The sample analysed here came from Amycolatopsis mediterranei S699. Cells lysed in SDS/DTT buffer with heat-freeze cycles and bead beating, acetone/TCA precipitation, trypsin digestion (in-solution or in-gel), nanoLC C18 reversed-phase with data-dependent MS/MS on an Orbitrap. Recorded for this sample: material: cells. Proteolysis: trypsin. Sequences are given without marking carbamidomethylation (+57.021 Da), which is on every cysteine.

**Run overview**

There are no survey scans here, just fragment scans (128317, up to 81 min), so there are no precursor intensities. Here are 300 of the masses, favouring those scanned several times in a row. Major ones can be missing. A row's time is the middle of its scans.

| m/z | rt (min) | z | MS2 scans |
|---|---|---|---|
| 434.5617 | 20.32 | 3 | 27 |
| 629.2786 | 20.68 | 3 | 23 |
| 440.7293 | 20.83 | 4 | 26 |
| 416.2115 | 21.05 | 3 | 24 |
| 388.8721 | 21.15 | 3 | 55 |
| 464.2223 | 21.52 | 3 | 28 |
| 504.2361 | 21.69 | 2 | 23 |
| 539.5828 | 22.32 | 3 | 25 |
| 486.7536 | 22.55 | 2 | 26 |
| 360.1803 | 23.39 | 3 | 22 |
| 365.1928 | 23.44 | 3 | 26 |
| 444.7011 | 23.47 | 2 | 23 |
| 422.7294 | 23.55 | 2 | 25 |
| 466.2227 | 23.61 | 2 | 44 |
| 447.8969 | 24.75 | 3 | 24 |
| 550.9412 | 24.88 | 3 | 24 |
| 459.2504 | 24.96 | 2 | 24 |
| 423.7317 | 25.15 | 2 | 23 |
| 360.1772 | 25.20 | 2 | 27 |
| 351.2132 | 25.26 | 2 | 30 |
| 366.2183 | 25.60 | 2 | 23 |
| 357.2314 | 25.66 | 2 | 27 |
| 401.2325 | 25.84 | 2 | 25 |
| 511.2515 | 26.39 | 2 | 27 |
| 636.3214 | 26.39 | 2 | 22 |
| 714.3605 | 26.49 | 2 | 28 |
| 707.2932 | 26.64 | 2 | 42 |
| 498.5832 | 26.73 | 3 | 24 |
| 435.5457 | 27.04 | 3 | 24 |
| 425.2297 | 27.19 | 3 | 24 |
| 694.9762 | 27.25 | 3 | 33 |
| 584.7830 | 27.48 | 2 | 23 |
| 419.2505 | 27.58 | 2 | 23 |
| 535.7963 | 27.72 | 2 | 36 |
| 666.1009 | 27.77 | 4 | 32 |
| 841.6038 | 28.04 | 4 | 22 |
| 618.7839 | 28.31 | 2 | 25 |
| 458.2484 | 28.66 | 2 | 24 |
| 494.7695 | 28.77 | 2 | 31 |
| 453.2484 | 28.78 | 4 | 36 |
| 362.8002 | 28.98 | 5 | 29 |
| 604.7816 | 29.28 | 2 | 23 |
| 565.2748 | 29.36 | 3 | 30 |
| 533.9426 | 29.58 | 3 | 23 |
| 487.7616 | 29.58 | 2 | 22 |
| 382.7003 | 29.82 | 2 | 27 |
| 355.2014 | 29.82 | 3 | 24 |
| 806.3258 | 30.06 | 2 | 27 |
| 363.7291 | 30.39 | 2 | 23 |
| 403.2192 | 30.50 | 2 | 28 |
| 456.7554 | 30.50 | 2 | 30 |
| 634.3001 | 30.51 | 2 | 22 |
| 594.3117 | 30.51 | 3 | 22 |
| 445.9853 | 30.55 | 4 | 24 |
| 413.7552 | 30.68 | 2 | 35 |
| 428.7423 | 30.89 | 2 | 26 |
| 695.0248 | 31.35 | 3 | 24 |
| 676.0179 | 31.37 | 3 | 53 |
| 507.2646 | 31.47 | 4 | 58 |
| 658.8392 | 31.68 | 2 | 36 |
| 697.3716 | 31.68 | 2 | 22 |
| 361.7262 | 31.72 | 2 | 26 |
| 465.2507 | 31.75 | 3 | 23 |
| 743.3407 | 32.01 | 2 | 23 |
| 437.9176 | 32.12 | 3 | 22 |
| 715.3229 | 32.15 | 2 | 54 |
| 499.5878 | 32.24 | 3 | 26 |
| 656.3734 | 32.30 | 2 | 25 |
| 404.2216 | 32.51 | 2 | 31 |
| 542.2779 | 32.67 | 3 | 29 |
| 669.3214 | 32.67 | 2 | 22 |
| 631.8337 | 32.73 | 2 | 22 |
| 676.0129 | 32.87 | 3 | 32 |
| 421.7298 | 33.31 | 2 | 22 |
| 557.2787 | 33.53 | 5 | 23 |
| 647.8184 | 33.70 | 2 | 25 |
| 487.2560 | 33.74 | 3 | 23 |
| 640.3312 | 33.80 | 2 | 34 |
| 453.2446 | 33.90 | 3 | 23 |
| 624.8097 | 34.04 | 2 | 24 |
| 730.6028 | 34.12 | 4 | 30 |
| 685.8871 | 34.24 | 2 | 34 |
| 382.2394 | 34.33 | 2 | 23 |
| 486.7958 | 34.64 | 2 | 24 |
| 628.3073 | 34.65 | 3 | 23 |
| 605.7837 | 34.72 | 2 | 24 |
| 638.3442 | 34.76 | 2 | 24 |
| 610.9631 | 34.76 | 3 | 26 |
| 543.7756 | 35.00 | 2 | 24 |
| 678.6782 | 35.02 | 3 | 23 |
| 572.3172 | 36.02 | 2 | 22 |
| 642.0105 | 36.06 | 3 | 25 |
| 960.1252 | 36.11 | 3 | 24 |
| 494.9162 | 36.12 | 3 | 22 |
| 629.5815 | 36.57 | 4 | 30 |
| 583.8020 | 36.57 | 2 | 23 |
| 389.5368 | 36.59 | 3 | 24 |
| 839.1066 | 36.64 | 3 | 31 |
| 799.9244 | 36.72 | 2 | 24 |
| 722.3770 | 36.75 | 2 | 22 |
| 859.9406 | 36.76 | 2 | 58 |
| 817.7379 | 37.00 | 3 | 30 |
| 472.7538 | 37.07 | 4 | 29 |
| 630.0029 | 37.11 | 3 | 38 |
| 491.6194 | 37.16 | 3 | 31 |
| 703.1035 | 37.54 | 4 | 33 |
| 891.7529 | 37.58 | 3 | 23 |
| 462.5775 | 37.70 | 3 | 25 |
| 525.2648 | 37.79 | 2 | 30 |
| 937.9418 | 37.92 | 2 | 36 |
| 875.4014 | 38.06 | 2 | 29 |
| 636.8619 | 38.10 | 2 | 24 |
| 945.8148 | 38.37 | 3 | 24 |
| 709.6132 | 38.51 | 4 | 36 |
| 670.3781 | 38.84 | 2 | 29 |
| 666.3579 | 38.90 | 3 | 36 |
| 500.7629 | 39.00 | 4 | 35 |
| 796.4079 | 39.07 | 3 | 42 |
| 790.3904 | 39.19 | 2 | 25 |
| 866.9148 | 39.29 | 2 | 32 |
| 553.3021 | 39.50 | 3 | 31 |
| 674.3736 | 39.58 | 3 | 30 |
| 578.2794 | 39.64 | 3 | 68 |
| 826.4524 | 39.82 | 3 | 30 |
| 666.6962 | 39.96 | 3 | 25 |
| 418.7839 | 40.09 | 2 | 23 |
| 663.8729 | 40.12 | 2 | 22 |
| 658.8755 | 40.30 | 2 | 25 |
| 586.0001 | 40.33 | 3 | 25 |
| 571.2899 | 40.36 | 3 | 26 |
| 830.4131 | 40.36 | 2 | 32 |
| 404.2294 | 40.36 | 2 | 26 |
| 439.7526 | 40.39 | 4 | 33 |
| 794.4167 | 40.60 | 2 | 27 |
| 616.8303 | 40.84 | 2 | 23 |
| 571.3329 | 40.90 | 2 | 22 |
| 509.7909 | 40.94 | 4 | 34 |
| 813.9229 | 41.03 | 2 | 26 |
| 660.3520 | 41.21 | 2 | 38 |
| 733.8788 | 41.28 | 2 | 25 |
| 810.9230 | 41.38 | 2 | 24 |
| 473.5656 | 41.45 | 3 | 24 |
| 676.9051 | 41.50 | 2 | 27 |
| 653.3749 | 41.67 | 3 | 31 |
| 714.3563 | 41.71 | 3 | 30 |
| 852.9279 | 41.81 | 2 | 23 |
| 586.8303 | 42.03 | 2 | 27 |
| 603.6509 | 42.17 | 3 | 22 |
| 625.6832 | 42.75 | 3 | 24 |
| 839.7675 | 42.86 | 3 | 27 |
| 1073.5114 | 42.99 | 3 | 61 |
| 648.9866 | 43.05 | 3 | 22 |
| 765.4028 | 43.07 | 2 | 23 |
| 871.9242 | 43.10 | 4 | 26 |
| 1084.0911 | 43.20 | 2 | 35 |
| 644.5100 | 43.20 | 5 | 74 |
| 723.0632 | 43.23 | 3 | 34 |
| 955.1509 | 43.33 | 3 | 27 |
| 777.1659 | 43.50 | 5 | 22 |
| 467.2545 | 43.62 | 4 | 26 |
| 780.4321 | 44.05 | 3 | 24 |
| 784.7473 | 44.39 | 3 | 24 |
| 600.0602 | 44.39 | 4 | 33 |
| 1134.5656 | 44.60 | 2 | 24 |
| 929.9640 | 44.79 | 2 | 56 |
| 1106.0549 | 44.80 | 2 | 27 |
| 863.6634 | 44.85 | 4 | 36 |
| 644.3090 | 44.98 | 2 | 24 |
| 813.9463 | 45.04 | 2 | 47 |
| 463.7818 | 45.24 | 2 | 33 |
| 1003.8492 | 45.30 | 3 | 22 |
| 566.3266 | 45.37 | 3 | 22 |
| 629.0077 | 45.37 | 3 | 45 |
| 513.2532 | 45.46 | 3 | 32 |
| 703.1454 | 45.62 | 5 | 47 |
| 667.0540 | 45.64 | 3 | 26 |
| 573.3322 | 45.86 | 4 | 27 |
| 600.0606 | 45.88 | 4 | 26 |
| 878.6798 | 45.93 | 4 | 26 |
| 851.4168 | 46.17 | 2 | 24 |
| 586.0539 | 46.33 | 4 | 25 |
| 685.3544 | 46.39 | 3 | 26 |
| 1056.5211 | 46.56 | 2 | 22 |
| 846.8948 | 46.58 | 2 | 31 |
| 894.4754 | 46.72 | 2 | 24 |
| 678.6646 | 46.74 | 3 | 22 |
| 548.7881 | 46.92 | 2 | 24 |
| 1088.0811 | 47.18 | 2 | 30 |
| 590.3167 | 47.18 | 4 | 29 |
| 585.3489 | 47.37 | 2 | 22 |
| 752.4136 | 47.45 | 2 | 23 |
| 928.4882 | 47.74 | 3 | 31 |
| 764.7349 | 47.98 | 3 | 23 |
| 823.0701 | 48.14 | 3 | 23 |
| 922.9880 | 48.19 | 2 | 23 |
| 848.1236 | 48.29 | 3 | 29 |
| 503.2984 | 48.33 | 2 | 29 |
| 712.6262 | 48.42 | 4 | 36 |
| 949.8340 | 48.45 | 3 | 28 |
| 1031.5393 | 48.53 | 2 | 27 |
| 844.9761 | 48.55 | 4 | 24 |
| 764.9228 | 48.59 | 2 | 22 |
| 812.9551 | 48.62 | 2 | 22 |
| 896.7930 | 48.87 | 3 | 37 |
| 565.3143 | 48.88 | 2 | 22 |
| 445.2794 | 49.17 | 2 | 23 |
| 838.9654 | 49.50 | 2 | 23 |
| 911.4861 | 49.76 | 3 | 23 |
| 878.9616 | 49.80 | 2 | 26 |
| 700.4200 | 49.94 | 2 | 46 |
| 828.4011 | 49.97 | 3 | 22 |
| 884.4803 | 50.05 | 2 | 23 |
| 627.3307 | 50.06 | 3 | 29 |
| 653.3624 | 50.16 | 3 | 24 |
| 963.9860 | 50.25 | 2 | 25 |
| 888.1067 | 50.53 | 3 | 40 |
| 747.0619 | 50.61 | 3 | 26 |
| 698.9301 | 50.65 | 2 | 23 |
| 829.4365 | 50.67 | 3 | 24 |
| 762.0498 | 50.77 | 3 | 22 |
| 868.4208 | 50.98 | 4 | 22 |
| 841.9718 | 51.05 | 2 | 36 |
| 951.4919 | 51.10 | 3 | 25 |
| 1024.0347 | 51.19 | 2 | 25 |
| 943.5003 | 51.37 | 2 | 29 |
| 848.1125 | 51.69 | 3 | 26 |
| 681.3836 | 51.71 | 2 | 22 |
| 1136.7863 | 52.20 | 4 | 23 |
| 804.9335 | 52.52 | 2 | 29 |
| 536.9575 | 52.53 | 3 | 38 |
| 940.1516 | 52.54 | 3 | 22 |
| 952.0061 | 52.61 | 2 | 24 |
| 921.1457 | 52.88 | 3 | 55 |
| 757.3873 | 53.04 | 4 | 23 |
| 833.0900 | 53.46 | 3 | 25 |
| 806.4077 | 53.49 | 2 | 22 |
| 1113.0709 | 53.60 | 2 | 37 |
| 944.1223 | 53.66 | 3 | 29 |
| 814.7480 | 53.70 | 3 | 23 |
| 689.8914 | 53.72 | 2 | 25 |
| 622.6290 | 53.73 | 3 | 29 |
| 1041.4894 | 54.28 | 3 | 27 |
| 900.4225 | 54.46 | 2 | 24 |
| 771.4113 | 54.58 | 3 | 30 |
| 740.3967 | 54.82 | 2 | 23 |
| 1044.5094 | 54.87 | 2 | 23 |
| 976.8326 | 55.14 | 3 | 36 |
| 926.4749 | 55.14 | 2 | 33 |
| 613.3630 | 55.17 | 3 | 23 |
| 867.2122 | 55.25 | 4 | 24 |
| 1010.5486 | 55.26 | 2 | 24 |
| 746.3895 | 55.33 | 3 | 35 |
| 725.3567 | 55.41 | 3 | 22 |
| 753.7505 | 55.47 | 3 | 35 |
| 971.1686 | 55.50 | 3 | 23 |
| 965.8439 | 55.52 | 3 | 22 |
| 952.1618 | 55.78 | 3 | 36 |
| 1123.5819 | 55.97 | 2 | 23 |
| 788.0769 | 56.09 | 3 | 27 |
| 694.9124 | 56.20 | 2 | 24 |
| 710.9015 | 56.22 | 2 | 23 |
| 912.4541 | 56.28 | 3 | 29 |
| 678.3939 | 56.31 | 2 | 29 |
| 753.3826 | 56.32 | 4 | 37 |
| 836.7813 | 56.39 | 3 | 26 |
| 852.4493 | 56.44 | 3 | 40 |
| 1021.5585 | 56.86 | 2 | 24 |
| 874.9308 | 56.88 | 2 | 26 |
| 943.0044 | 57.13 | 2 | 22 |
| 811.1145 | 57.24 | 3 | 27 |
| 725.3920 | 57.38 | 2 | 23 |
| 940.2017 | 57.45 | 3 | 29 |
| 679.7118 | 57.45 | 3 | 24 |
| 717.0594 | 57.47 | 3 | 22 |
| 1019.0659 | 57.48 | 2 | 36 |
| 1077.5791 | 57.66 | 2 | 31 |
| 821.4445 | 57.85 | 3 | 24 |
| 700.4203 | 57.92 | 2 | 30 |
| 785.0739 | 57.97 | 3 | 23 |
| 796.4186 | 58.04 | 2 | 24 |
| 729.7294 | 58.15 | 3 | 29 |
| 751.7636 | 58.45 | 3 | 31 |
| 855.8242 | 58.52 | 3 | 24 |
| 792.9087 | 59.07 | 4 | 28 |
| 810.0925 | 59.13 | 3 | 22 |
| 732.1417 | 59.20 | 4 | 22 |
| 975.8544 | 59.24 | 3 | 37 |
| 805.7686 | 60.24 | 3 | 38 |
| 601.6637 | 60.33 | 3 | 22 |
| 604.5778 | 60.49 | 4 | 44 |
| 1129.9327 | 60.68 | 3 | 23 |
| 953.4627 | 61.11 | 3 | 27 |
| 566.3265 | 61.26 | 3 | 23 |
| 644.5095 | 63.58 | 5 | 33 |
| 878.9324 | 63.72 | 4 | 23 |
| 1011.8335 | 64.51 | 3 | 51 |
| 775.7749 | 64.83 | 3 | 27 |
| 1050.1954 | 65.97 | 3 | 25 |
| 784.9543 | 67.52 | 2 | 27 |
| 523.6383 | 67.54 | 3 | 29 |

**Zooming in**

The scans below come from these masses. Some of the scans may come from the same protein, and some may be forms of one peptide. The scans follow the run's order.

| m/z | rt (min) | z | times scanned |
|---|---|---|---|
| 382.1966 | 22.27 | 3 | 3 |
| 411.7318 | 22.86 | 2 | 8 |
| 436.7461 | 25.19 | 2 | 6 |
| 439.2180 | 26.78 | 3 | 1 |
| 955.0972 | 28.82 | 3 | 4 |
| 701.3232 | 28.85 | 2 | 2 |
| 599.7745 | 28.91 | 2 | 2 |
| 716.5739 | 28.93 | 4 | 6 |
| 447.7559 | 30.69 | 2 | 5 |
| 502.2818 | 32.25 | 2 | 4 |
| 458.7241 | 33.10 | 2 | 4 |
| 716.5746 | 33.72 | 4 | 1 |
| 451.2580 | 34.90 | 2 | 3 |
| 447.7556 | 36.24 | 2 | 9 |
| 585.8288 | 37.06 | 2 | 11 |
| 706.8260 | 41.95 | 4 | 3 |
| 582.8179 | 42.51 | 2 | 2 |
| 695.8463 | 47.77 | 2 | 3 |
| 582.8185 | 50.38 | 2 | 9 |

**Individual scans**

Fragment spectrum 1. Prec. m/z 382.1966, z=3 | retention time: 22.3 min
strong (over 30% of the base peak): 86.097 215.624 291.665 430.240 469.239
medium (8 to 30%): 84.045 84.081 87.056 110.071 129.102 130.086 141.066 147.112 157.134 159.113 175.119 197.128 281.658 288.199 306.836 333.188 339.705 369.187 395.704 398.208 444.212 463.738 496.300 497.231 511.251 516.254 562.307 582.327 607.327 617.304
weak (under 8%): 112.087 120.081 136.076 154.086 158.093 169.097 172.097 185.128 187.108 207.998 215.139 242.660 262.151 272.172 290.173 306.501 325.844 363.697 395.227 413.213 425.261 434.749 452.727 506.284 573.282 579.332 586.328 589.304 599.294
Best match: none found

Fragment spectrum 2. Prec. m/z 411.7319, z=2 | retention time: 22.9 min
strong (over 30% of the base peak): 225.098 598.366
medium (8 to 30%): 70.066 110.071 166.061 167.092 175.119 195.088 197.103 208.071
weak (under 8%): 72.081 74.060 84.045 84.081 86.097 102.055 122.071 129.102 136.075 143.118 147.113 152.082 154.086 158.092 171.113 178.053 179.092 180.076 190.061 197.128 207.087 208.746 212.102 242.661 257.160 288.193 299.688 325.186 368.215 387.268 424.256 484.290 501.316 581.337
Best match: SHPNLVR (99%)
Ion assignments: 598.366 -> y5 | 225.098 -> b2 | 197.103 -> a2 | 110.071 -> imm H | 175.119 -> y1 | 70.066 -> imm P | 325.186 -> internal-PNL | 86.097 -> imm L/I | 207.087 -> b2-H2O | 581.337 -> y5-NH3 | 212.102 -> internal-PN | 72.081 -> imm V | 501.316 -> y4 | 368.215 -> y6++ | 299.688 -> y5++ | 424.256 -> internal-PNLV | 387.268 -> y3 | 484.290 -> y4-NH3 | 158.092 -> y1-NH3 | 257.160 -> y2-NH3

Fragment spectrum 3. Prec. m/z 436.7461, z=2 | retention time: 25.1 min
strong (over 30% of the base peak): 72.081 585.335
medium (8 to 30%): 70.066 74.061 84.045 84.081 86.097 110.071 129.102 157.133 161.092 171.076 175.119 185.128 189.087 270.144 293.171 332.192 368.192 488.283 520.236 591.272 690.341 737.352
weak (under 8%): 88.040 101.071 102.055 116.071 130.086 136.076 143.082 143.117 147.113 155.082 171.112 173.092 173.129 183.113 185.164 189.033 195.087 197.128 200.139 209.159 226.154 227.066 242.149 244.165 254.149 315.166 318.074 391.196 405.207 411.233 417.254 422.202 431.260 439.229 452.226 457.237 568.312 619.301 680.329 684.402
Best match: STVPGVNAK (99%)
Ion assignments: 72.081 -> imm V | 585.335 -> y6 | 293.171 -> y6++ | 129.102 -> y1-H2O | 171.076 -> b2-H2O | 270.144 -> b3-H2O | 70.066 -> imm P | 189.087 -> b2 | 74.061 -> imm T | 488.283 -> y5 | 161.092 -> a2 | 332.192 -> y3 | 84.081 -> imm K-NH3 | 368.192 -> internal-PGVN | 439.229 -> internal-PGVNA | 155.082 -> internal-PG | 147.113 -> y1 | 684.402 -> y7 | 197.128 -> internal-VP | 254.149 -> internal-VPG | 315.166 -> y3-NH3 | 200.139 -> y2-H2O | 568.312 -> y6-NH3 | 130.086 -> y1-NH3 | 431.260 -> y4

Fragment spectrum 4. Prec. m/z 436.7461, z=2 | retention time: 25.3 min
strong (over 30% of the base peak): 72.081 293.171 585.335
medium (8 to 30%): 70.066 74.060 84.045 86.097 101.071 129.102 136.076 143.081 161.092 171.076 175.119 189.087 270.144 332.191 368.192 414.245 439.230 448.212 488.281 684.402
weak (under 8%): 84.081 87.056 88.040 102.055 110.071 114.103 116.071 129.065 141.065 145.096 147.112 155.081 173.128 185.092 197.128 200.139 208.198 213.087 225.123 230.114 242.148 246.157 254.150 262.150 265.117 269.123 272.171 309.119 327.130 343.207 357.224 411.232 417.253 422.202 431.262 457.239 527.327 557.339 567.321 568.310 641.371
Same precursor as scan 3 and at about the same time. Shared peaks include scan 3's b2, y1, y3, y4, y5, y6, y6++ and y7.
Best match: STVPGVNAK (99%)
Ion assignments: 72.081 -> imm V | 585.335 -> y6 | 293.171 -> y6++ | 171.076 -> b2-H2O | 270.144 -> b3-H2O | 189.087 -> b2 | 70.066 -> imm P | 488.281 -> y5 | 129.102 -> y1-H2O | 161.092 -> a2 | 332.191 -> y3 | 74.060 -> imm T | 368.192 -> internal-PGVN | 439.230 -> internal-PGVNA | 684.402 -> y7 | 155.081 -> internal-PG | 84.081 -> imm K-NH3 | 568.310 -> y6-NH3 | 254.150 -> internal-VPG | 147.112 -> y1 | 87.056 -> imm N | 200.139 -> y2-H2O | 197.128 -> internal-VP | 431.262 -> y4

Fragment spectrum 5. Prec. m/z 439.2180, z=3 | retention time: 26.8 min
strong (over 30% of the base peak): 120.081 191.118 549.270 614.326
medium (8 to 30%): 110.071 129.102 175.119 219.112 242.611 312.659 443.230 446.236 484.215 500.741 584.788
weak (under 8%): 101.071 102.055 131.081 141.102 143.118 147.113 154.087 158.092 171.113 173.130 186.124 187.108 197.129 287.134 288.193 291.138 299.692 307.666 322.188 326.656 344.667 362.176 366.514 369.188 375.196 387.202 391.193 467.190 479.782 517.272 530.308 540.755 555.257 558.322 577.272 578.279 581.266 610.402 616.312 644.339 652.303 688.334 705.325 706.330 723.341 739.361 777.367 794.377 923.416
Best match: FAPDRDPAAAER (99%)
Ion assignments: 549.270 -> y10++ | 120.081 -> imm F | 191.118 -> a2 | 614.326 -> y6 | 175.119 -> y1 | 484.215 -> internal-PDRD | 446.236 -> y4 | 443.230 -> y8++ | 584.788 -> y11++ | 219.112 -> b2 | 500.741 -> y9++ | 375.196 -> y3 | 540.755 -> y10-NH3++ | 158.092 -> y1-NH3 | 652.303 -> internal-PDRDPA | 517.272 -> y5 | 102.055 -> imm E | 366.514 -> y10+++ | 369.188 -> internal-PDR | 581.266 -> internal-PDRDP | 307.666 -> y6++ | 287.134 -> y2-NH3

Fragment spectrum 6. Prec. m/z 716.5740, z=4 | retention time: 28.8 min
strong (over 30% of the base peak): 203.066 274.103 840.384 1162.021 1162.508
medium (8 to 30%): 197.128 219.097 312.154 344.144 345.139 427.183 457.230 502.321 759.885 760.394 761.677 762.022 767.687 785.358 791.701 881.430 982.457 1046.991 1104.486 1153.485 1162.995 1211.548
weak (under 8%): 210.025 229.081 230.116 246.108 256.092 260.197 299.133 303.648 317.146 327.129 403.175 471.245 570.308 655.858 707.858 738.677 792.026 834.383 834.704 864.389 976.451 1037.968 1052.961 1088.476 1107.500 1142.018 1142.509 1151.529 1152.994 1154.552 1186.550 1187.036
Best match: SDAAPVDDESDQDHARPPRPAATTGSAE (90%)
Ion assignments: 274.103 -> b3 | 840.384 -> y24+++ | 1162.021 -> y22++ | 203.066 -> b2 | 345.139 -> b4 | 760.394 -> y15++ isotope | 197.128 -> internal-PV | 1046.991 -> y20++ | 219.097 -> y2 | 1211.548 -> y23++ | 759.885 -> y15++ | 1104.486 -> y21++ | 312.154 -> internal-PVD | 982.457 -> y19++ | 1153.485 -> y22-NH3++ | 881.430 -> y17++ | 427.183 -> internal-PVDD | 317.146 -> a4 | 834.383 -> b24+++ | 246.108 -> a3 | 256.092 -> b3-H2O | 1152.994 -> y22-H2O++ | 327.129 -> b4-H2O | 1037.968 -> y20-H2O++

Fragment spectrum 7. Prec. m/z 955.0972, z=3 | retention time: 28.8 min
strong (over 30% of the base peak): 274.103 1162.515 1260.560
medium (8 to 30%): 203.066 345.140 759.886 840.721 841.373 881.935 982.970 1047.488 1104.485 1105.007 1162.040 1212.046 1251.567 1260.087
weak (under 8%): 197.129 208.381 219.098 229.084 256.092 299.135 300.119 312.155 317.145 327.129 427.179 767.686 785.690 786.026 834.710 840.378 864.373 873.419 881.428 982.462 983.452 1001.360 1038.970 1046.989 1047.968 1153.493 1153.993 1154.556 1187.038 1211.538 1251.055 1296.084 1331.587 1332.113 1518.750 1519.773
Same neutral mass as scan 6, at another charge and at about the same time. Recurring here: that scan's b4, y2, y15++, y17++, y19++, y20++, y21++ and y23++.
Best match: SDAAPVDDESDQDHARPPRPAATTGSAE (90%)
Ion assignments: 274.103 -> b3 | 1260.087 -> y24++ | 203.066 -> b2 | 1251.567 -> y24-NH3++ | 345.140 -> b4 | 1212.046 -> y23++ isotope | 759.886 -> y15++ | 881.935 -> y17++ isotope | 1104.485 -> y21++ | 881.428 -> y17++ | 317.145 -> a4 | 1153.993 -> y22-NH3++ isotope | 1251.055 -> b24++ | 1211.538 -> y23++ | 312.155 -> internal-PVD | 982.462 -> y19++ | 427.179 -> internal-PVDD | 1046.989 -> y20++ | 327.129 -> b4-H2O | 1153.493 -> y22-NH3++ | 256.092 -> b3-H2O | 1518.750 -> y15 | 219.098 -> y2

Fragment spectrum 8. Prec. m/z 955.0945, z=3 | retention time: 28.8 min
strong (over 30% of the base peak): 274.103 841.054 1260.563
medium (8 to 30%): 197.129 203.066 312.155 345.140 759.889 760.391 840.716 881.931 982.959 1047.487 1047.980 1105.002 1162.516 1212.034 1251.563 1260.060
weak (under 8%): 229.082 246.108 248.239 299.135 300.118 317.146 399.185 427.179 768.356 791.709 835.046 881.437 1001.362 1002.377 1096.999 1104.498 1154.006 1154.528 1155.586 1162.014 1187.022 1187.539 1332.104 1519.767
The same neutral mass as scan 6, in a different charge state and at about the same time. The peaks in common include scan 6's b2, b3, b4, y15++, y17++, y21++ and y22++.
Best match: SDAAPVDDESDQDHARPPRPAATTGSAE (90%)
Ion assignments: 274.103 -> b3 | 760.391 -> y15++ isotope | 203.066 -> b2 | 345.140 -> b4 | 759.889 -> y15++ | 1260.060 -> y24++ | 1251.563 -> y24-NH3++ | 312.155 -> internal-PVD | 317.146 -> a4 | 1162.014 -> y22++ | 881.437 -> y17++ | 246.108 -> a3 | 1104.498 -> y21++ | 427.179 -> internal-PVDD

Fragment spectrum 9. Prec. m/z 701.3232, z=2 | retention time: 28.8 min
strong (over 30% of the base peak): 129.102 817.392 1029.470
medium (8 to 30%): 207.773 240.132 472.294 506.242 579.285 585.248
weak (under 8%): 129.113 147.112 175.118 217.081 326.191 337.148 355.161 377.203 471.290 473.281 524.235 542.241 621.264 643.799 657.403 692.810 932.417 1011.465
Best match: unknown

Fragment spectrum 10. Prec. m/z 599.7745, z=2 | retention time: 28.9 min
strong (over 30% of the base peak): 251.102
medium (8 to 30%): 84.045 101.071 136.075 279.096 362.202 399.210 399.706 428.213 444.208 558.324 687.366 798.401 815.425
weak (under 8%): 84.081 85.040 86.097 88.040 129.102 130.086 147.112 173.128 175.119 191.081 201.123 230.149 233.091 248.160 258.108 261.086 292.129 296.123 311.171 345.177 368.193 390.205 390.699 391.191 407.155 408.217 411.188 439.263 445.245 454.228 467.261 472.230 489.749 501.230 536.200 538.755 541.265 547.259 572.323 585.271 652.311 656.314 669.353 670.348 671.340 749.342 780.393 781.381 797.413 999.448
Best match: no reliable match

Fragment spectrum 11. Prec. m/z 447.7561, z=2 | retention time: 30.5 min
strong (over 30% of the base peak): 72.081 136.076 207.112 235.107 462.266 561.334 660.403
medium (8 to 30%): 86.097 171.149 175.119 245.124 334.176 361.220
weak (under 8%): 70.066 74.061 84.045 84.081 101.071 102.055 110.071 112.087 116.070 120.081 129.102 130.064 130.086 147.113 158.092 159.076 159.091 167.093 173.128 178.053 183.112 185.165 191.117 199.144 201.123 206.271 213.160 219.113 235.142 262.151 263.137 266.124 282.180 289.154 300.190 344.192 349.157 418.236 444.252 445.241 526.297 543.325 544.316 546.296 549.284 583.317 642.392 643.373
Best match: AYVVTVSR (99%)
Ion assignments: 207.112 -> a2 | 561.334 -> y5 | 235.107 -> b2 | 660.403 -> y6 | 136.076 -> imm Y | 462.266 -> y4 | 72.081 -> imm V | 175.119 -> y1 | 171.149 -> internal-VV-CO | 334.176 -> b3 | 361.220 -> y3 | 245.124 -> y2-NH3 | 173.128 -> internal-VT-CO | 199.144 -> internal-VV | 235.142 -> internal-YV-CO | 543.325 -> y5-H2O | 74.061 -> imm T | 282.180 -> internal-VVT-H2O | 262.151 -> y2 | 201.123 -> internal-VT | 344.192 -> y3-NH3 | 642.392 -> y6-H2O | 183.112 -> internal-VT-H2O | 263.137 -> internal-YV | 300.190 -> internal-VVT | 158.092 -> y1-NH3 | 445.241 -> y4-NH3 | 112.087 -> imm R-NH3 | 643.373 -> y6-NH3 | 444.252 -> y4-H2O

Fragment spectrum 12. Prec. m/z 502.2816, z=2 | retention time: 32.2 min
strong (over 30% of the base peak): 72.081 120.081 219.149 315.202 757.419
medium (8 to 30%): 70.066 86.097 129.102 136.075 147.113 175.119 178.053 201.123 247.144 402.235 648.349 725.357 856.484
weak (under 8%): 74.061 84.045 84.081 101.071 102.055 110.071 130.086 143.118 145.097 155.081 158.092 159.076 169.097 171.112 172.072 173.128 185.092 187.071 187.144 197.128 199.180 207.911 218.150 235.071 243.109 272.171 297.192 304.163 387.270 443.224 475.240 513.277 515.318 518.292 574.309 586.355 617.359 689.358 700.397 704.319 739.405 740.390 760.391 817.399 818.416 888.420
Best match: FVGNALSPAK (99%)
Ion assignments: 120.081 -> imm F | 219.149 -> a2 | 757.419 -> y8 | 72.081 -> imm V | 315.202 -> y3 | 86.097 -> imm L/I | 402.235 -> y4 | 247.144 -> b2 | 70.066 -> imm P | 129.102 -> y1-H2O | 147.113 -> y1 | 201.123 -> y2-NH3 | 856.484 -> y9 | 586.355 -> y6 | 84.081 -> imm K-NH3 | 243.109 -> internal-GNA | 515.318 -> y5 | 700.397 -> y7 | 304.163 -> b3 | 689.358 -> b7 | 740.390 -> y8-NH3 | 218.150 -> y2 | 739.405 -> y8-H2O | 130.086 -> y1-NH3 | 185.092 -> internal-SP | 172.072 -> internal-GN | 169.097 -> internal-PA | 297.192 -> y3-H2O

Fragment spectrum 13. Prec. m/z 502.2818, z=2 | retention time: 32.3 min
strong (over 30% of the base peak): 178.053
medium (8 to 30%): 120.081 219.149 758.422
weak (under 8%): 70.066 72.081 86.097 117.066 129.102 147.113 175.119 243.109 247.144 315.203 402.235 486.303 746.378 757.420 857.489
Same precursor as scan 12 and at about the same time. Recurring here: that scan's b2, y1, y3, y4 and y8.
Best match: FVGNALSPAK (90%)
Ion assignments: 120.081 -> imm F | 219.149 -> a2 | 315.203 -> y3 | 72.081 -> imm V | 757.420 -> y8 | 86.097 -> imm L/I | 129.102 -> y1-H2O | 402.235 -> y4 | 247.144 -> b2 | 147.113 -> y1 | 70.066 -> imm P | 243.109 -> internal-GNA

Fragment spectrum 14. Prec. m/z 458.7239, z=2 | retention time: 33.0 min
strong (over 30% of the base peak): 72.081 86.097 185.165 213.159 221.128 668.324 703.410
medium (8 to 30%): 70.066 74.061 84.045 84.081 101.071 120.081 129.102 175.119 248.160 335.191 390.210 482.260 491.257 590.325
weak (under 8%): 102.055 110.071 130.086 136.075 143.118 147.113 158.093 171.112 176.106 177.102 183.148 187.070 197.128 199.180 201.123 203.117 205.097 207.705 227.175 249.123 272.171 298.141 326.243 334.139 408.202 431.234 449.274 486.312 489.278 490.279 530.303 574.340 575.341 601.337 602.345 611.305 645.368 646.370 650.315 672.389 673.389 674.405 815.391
Best match: TFGEFSTK (99%)
Ion assignments: 221.128 -> a2 | 668.324 -> y6 | 120.081 -> imm F | 74.061 -> a1 | 482.260 -> y4 | 129.102 -> y1-H2O | 335.191 -> y3 | 248.160 -> y2 | 84.045 -> imm E-H2O | 84.081 -> imm K-NH3 | 249.123 -> b2 | 147.113 -> y1 | 815.391 -> y7 | 334.139 -> internal-FGE | 611.305 -> y5 | 102.055 -> imm E | 130.086 -> y1-NH3 | 650.315 -> y6-H2O | 408.202 -> y7++
Looks chimeric with: VLLVTGASR, charge 2, m/z 458.28; its peaks: 175.119 -> y1 | 213.159 -> b2 | 326.243 -> b3 | 390.210 -> y4 | 491.257 -> y5 | 590.325 -> y6 | 703.410 -> y7

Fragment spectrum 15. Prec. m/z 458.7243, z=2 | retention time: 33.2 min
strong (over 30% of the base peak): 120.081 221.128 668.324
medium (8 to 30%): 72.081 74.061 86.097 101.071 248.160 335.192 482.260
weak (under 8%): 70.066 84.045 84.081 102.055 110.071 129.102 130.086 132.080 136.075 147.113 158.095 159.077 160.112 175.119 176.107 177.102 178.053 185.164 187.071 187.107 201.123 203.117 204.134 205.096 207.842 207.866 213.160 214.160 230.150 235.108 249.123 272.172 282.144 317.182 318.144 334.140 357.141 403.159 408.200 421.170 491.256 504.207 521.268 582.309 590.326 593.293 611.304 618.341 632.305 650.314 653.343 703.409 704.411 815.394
Same precursor as scan 14 and at about the same time. Shared peaks include scan 14's y1, y2, y3, y4, y5, y6, y7 and y7++.
Best match: TFGEFSTK (99%)
Ion assignments: 221.128 -> a2 | 668.324 -> y6 | 120.081 -> imm F | 74.061 -> a1 | 482.260 -> y4 | 335.192 -> y3 | 248.160 -> y2 | 249.123 -> b2 | 84.045 -> imm E-H2O | 129.102 -> y1-H2O | 177.102 -> internal-FG-CO | 147.113 -> y1 | 815.394 -> y7 | 84.081 -> imm K-NH3 | 334.140 -> internal-FGE | 187.071 -> internal-GE | 611.304 -> y5 | 230.150 -> y2-H2O | 130.086 -> y1-NH3 | 650.314 -> y6-H2O | 205.096 -> internal-FG | 159.077 -> internal-GE-CO | 408.200 -> y7++ | 102.055 -> imm E | 235.108 -> internal-FS | 421.170 -> internal-GEFS | 317.182 -> y3-H2O | 593.293 -> y5-H2O

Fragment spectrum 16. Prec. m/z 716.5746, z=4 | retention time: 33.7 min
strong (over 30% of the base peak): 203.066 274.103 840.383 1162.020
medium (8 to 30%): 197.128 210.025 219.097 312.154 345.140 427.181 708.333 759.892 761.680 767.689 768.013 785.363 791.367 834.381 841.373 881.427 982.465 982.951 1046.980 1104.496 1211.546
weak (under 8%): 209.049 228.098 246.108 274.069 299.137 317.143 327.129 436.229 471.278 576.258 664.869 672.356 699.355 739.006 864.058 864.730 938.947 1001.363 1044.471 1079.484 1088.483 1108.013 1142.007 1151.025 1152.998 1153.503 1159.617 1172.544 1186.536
The same neutral mass as scan 7, at another charge, but 5 min later. The peaks in common include that scan's b4, y2, y15++, y17++, y19++, y20++, y21++ and y23++.
Best match: SDAAPVDDESDQDHARPPRPAATTGSAE (90%)
Ion assignments: 274.103 -> b3 | 840.383 -> y24+++ | 1162.020 -> y22++ | 203.066 -> b2 | 759.892 -> y15++ | 345.140 -> b4 | 197.128 -> internal-PV | 1211.546 -> y23++ | 1046.980 -> y20++ | 982.465 -> y19++ | 1104.496 -> y21++ | 219.097 -> y2 | 834.381 -> b24+++ | 881.427 -> y17++ | 312.154 -> internal-PVD | 427.181 -> internal-PVDD | 1153.503 -> y22-NH3++ | 317.143 -> a4 | 327.129 -> b4-H2O | 864.058 -> y25+++ | 246.108 -> a3 | 1152.998 -> y22-H2O++ | 938.947 -> y18++

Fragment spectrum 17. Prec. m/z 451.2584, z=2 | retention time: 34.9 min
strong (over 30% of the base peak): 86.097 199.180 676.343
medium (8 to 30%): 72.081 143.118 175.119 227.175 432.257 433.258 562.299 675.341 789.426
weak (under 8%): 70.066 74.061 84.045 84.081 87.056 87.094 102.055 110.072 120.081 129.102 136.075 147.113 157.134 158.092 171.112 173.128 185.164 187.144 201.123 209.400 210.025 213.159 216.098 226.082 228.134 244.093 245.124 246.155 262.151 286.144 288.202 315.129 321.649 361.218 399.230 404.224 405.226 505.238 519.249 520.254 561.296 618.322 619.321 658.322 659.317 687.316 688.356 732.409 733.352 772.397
Best match: LLNEAVSR (99%)
Ion assignments: 86.097 -> imm L/I | 199.180 -> a2 | 675.341 -> y6 | 72.081 -> imm V | 143.118 -> internal-AV-CO | 175.119 -> y1 | 432.257 -> y4 | 227.175 -> b2 | 171.112 -> internal-AV | 561.296 -> y5 | 361.218 -> y3 | 262.151 -> y2 | 87.056 -> imm N | 315.129 -> internal-NEA | 244.093 -> internal-NE | 228.134 -> internal-LN | 84.045 -> imm E-H2O | 226.082 -> internal-NE-H2O | 216.098 -> internal-NE-CO | 245.124 -> y2-NH3 | 158.092 -> y1-NH3 | 102.055 -> imm E

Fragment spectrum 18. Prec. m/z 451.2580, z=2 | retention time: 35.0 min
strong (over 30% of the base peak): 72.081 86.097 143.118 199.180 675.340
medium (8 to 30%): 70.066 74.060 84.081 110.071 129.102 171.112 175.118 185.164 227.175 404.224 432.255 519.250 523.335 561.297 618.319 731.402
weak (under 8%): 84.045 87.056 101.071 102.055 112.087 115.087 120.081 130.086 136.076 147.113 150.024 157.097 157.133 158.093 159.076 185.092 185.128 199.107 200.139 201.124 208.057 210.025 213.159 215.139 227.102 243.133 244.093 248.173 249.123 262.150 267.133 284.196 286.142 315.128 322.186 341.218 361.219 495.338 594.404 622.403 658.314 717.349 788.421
Same precursor as scan 17 and at about the same time. Recurring here: scan 17's b2, y1, y2, y3, y4, y5 and y6.
Best match: LLNEAVSR (99%)
Ion assignments: 86.097 -> imm L/I | 675.340 -> y6 | 72.081 -> imm V | 143.118 -> internal-AV-CO | 199.180 -> a2 | 171.112 -> internal-AV | 432.255 -> y4 | 175.118 -> y1 | 561.297 -> y5 | 227.175 -> b2 | 788.421 -> y7 | 658.314 -> y6-NH3 | 84.045 -> imm E-H2O | 361.219 -> y3 | 262.150 -> y2 | 87.056 -> imm N | 244.093 -> internal-NE | 102.055 -> imm E | 158.093 -> y1-NH3 | 315.128 -> internal-NEA | 112.087 -> imm R-NH3 | 341.218 -> b3

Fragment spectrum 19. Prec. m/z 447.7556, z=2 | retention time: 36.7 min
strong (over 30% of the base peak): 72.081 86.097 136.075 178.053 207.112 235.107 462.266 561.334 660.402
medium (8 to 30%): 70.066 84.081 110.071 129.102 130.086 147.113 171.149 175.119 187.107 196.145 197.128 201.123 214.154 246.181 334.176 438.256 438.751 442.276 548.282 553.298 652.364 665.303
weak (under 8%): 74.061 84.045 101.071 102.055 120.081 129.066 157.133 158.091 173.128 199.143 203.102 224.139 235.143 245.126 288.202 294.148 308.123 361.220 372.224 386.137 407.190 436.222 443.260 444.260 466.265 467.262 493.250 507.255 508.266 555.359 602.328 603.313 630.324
The same precursor as scan 11, but 6 min later. Recurring here: that scan's b2, b3, y1, y3, y4, y5 and y6.
Best match: AYVVTVSR (99%)
Ion assignments: 207.112 -> a2 | 72.081 -> imm V | 561.334 -> y5 | 660.402 -> y6 | 235.107 -> b2 | 136.075 -> imm Y | 462.266 -> y4 | 175.119 -> y1 | 201.123 -> internal-VT | 438.751 -> parent-H2O++ | 171.149 -> internal-VV-CO | 334.176 -> b3 | 187.107 -> internal-VS | 74.061 -> imm T | 173.128 -> internal-VT-CO | 245.126 -> y2-NH3 | 444.260 -> y4-H2O | 361.220 -> y3 | 199.143 -> internal-VV | 158.091 -> y1-NH3

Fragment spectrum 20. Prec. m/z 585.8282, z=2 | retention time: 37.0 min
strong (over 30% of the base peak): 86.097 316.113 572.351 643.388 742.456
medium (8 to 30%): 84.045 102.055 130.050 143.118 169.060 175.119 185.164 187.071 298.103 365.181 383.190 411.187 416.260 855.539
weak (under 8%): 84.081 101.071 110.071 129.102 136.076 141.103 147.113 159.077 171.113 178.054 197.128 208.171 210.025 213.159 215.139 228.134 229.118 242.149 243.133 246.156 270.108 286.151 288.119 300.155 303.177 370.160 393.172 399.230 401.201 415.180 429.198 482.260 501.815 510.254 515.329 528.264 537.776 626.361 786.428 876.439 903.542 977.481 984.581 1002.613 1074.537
Best match: EGEIVAGVIQR (99%)
Ion assignments: 643.388 -> y6 | 742.456 -> y7 | 572.351 -> y5 | 86.097 -> imm L/I | 316.113 -> b3 | 298.103 -> b3-H2O | 855.539 -> y8 | 411.187 -> b4-H2O | 175.119 -> y1 | 102.055 -> a1 | 169.060 -> b2-H2O | 187.071 -> b2 | 416.260 -> y3 | 185.164 -> internal-IV-CO | 84.045 -> imm E-H2O | 143.118 -> internal-VA-CO | 401.201 -> a4 | 429.198 -> b4 | 171.113 -> internal-VA | 286.151 -> y2-NH3 | 515.329 -> y4 | 215.139 -> internal-EI-CO | 243.133 -> internal-EI | 303.177 -> y2 | 300.155 -> internal-GEI | 510.254 -> b5-H2O | 213.159 -> internal-IV | 399.230 -> y3-NH3 | 242.149 -> internal-IQ | 626.361 -> y6-NH3 | 159.077 -> a2 | 228.134 -> internal-VAG | 984.581 -> y9 | 288.119 -> a3 | 528.264 -> b5 | 101.071 -> imm Q

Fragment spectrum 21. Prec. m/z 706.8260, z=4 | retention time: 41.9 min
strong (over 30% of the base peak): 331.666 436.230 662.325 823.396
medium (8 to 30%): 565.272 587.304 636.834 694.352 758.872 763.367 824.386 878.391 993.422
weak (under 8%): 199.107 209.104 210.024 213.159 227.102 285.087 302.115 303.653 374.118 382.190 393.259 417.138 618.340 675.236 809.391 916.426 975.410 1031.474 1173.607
Best match: VLAHTLTHDGQVDEEWDDTPEGFGR (99%)
Ion assignments: 662.325 -> y6 | 331.666 -> y6++ | 823.396 -> b15++ | 436.230 -> y4 | 694.352 -> b13++ | 565.272 -> y5 | 587.304 -> b11++ | 758.872 -> b14++ | 993.422 -> y9 | 636.834 -> b12++ | 763.367 -> y7 | 878.391 -> y8 | 213.159 -> b2 | 1173.607 -> b11 | 916.426 -> b16++ | 302.115 -> internal-WD | 199.107 -> internal-TP | 227.102 -> internal-PE | 975.410 -> y9-H2O | 382.190 -> y7++ | 417.138 -> internal-WDD | 209.104 -> internal-AH | 374.118 -> internal-DEE

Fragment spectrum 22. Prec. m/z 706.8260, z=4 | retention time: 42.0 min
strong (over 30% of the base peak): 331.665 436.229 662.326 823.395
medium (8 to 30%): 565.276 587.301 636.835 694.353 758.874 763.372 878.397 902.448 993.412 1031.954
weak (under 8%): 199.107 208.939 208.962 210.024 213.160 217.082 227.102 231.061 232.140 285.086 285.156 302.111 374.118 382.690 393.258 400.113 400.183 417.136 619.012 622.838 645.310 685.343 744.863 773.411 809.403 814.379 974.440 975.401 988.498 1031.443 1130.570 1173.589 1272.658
The same precursor as scan 21 and at about the same time. Shared peaks include scan 21's b15++, y4, y5, y6, y6++, y7, y8 and y9.
Best match: VLAHTLTHDGQVDEEWDDTPEGFGR (99%)
Ion assignments: 662.326 -> y6 | 331.665 -> y6++ | 436.229 -> y4 | 823.395 -> b15++ | 758.874 -> b14++ | 694.353 -> b13++ | 565.276 -> y5 | 763.372 -> y7 | 587.301 -> b11++ | 878.397 -> y8 | 993.412 -> y9 | 636.835 -> b12++ | 213.160 -> b2 | 814.379 -> b15-H2O++ | 217.082 -> internal-DT | 1173.589 -> b11 | 199.107 -> internal-TP | 374.118 -> internal-DEE | 232.140 -> y2 | 975.401 -> y9-H2O | 400.183 -> internal-DGQV | 231.061 -> internal-DD | 227.102 -> internal-PE | 1272.658 -> b12 | 285.156 -> internal-GQV | 1031.443 -> b18++ | 302.111 -> internal-WD | 685.343 -> b13-H2O++ | 645.310 -> y6-NH3

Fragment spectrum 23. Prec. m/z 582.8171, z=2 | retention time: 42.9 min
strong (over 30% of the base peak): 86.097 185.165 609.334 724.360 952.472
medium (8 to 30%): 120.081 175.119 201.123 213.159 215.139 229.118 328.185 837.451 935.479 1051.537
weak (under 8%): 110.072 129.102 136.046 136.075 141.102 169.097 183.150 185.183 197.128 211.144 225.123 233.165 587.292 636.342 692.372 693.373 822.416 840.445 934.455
Best match: IVDIDGLTYR (99%)
Ion assignments: 86.097 -> imm L/I | 952.472 -> y8 | 185.165 -> a2 | 609.334 -> y5 | 724.360 -> y6 | 328.185 -> b3 | 213.159 -> b2 | 837.451 -> y7 | 1051.537 -> y9 | 201.123 -> internal-DI-CO | 229.118 -> internal-DI | 175.119 -> y1 | 215.139 -> internal-LT | 136.075 -> imm Y | 197.128 -> internal-LT-H2O | 934.455 -> y8-H2O

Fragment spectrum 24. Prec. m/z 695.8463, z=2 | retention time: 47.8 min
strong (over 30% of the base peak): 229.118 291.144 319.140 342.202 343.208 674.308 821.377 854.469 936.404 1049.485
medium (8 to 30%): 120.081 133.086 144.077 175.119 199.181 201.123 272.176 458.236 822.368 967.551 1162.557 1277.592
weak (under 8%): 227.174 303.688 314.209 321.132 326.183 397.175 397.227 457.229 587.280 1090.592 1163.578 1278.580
Best match: IDIIDFSEDPAR (99%)
Ion assignments: 936.404 -> y8 | 343.208 -> y3 | 229.118 -> b2 | 1049.485 -> y9 | 342.202 -> b3 | 821.377 -> y7 | 674.308 -> y6 | 201.123 -> a2 | 175.119 -> y1 | 199.181 -> internal-II-CO | 1277.592 -> y11 | 458.236 -> y4 | 120.081 -> imm F | 227.174 -> internal-II | 326.183 -> y3-NH3 | 314.209 -> a3 | 587.280 -> y5 | 457.229 -> internal-DIID

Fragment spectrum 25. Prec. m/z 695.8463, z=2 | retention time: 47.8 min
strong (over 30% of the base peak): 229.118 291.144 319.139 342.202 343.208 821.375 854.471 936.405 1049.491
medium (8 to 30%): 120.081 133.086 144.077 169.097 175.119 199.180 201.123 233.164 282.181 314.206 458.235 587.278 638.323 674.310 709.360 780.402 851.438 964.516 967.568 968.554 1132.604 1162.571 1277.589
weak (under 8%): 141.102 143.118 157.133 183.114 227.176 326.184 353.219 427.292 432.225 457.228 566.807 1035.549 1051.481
Same precursor as scan 24 and at about the same time. The peaks in common include that scan's y3, y4, y5, y6, y7, y8, y9 and y11.
Best match: IDIIDFSEDPAR (99%)
Ion assignments: 343.208 -> y3 | 936.405 -> y8 | 229.118 -> b2 | 342.202 -> b3 | 821.375 -> y7 | 1049.491 -> y9 | 674.310 -> y6 | 169.097 -> internal-PA | 120.081 -> imm F | 201.123 -> a2 | 175.119 -> y1 | 199.180 -> internal-II-CO | 1277.589 -> y11 | 1162.571 -> y10 | 587.278 -> y5 | 458.235 -> y4 | 314.206 -> a3 | 457.228 -> internal-DIID | 227.176 -> internal-II | 326.184 -> y3-NH3 | 141.102 -> internal-PA-CO

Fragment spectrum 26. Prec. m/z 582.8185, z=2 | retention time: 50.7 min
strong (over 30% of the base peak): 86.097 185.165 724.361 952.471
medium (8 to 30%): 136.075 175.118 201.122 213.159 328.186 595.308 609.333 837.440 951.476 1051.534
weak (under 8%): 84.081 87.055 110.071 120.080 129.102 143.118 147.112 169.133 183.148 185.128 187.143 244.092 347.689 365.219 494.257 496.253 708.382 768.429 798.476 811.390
Same precursor as scan 23, but 8 min later. Shared peaks include scan 23's b2, b3, y1, y5, y6, y7, y8 and y9.
Best match: IVDIDGLTYR (99%)
Ion assignments: 86.097 -> imm L/I | 185.165 -> a2 | 952.471 -> y8 | 724.361 -> y6 | 609.333 -> y5 | 213.159 -> b2 | 837.440 -> y7 | 175.118 -> y1 | 328.186 -> b3 | 1051.534 -> y9 | 595.308 -> b6-H2O | 136.075 -> imm Y

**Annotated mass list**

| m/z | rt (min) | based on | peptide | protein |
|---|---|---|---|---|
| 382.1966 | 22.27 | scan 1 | no label | - |
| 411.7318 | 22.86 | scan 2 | SHPNLVR | nusA |
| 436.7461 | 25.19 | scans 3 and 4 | STVPGVNAK | nusA |
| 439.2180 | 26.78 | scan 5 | FAPDRDPAAAER | Succinyl-diaminopimelate desuccinylase (A0A9R0NRW5) |
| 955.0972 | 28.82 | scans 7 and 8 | SDAAPVDDESDQDHARPPRPAATTGSAE | nusA |
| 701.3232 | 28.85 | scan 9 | no label | - |
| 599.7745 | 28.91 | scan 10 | no label | - |
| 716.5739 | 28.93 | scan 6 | SDAAPVDDESDQDHARPPRPAATTGSAE | nusA |
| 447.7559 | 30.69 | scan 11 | AYVVTVSR | nusA |
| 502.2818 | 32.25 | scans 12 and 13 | FVGNALSPAK | nusA |
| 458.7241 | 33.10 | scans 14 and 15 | TFGEFSTK | nusA |
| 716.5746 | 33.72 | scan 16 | SDAAPVDDESDQDHARPPRPAATTGSAE | nusA |
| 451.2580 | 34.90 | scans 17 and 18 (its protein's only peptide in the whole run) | LLNEAVSR | YCII-related domain-containing protein (A0A9R0P5S3) (rests on one peptide) |
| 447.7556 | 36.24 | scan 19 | AYVVTVSR | nusA |
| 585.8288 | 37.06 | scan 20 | EGEIVAGVIQR | nusA |
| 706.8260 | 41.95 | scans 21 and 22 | VLAHTLTHDGQVDEEWDDTPEGFGR | nusA |
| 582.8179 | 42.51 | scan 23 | IVDIDGLTYR | Succinyl-diaminopimelate desuccinylase (A0A9R0NRW5) |
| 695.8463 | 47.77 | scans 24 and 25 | IDIIDFSEDPAR | nusA |
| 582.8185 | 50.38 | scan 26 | IVDIDGLTYR | Succinyl-diaminopimelate desuccinylase (A0A9R0NRW5) |

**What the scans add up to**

- Scans 2, 3, 4, 6, 7, 8, 11, 12, 13, 14, 15, 16, 19, 20, 21, 22, 24 and 25: 9 peptides of Transcription termination/antitermination protein NusA (nusA, A0A9R0P2C2). These scans cover residues 57-81, 103-121, 161-168, 180-186, 220-228, 251-272 and 321-348 of its 348 residues.
- Scans 5, 23 and 26: 2 peptides of Succinyl-diaminopimelate desuccinylase (RAM_05255, A0A9R0NRW5). These scans cover residues 213-222 and 251-262 of its 356 residues.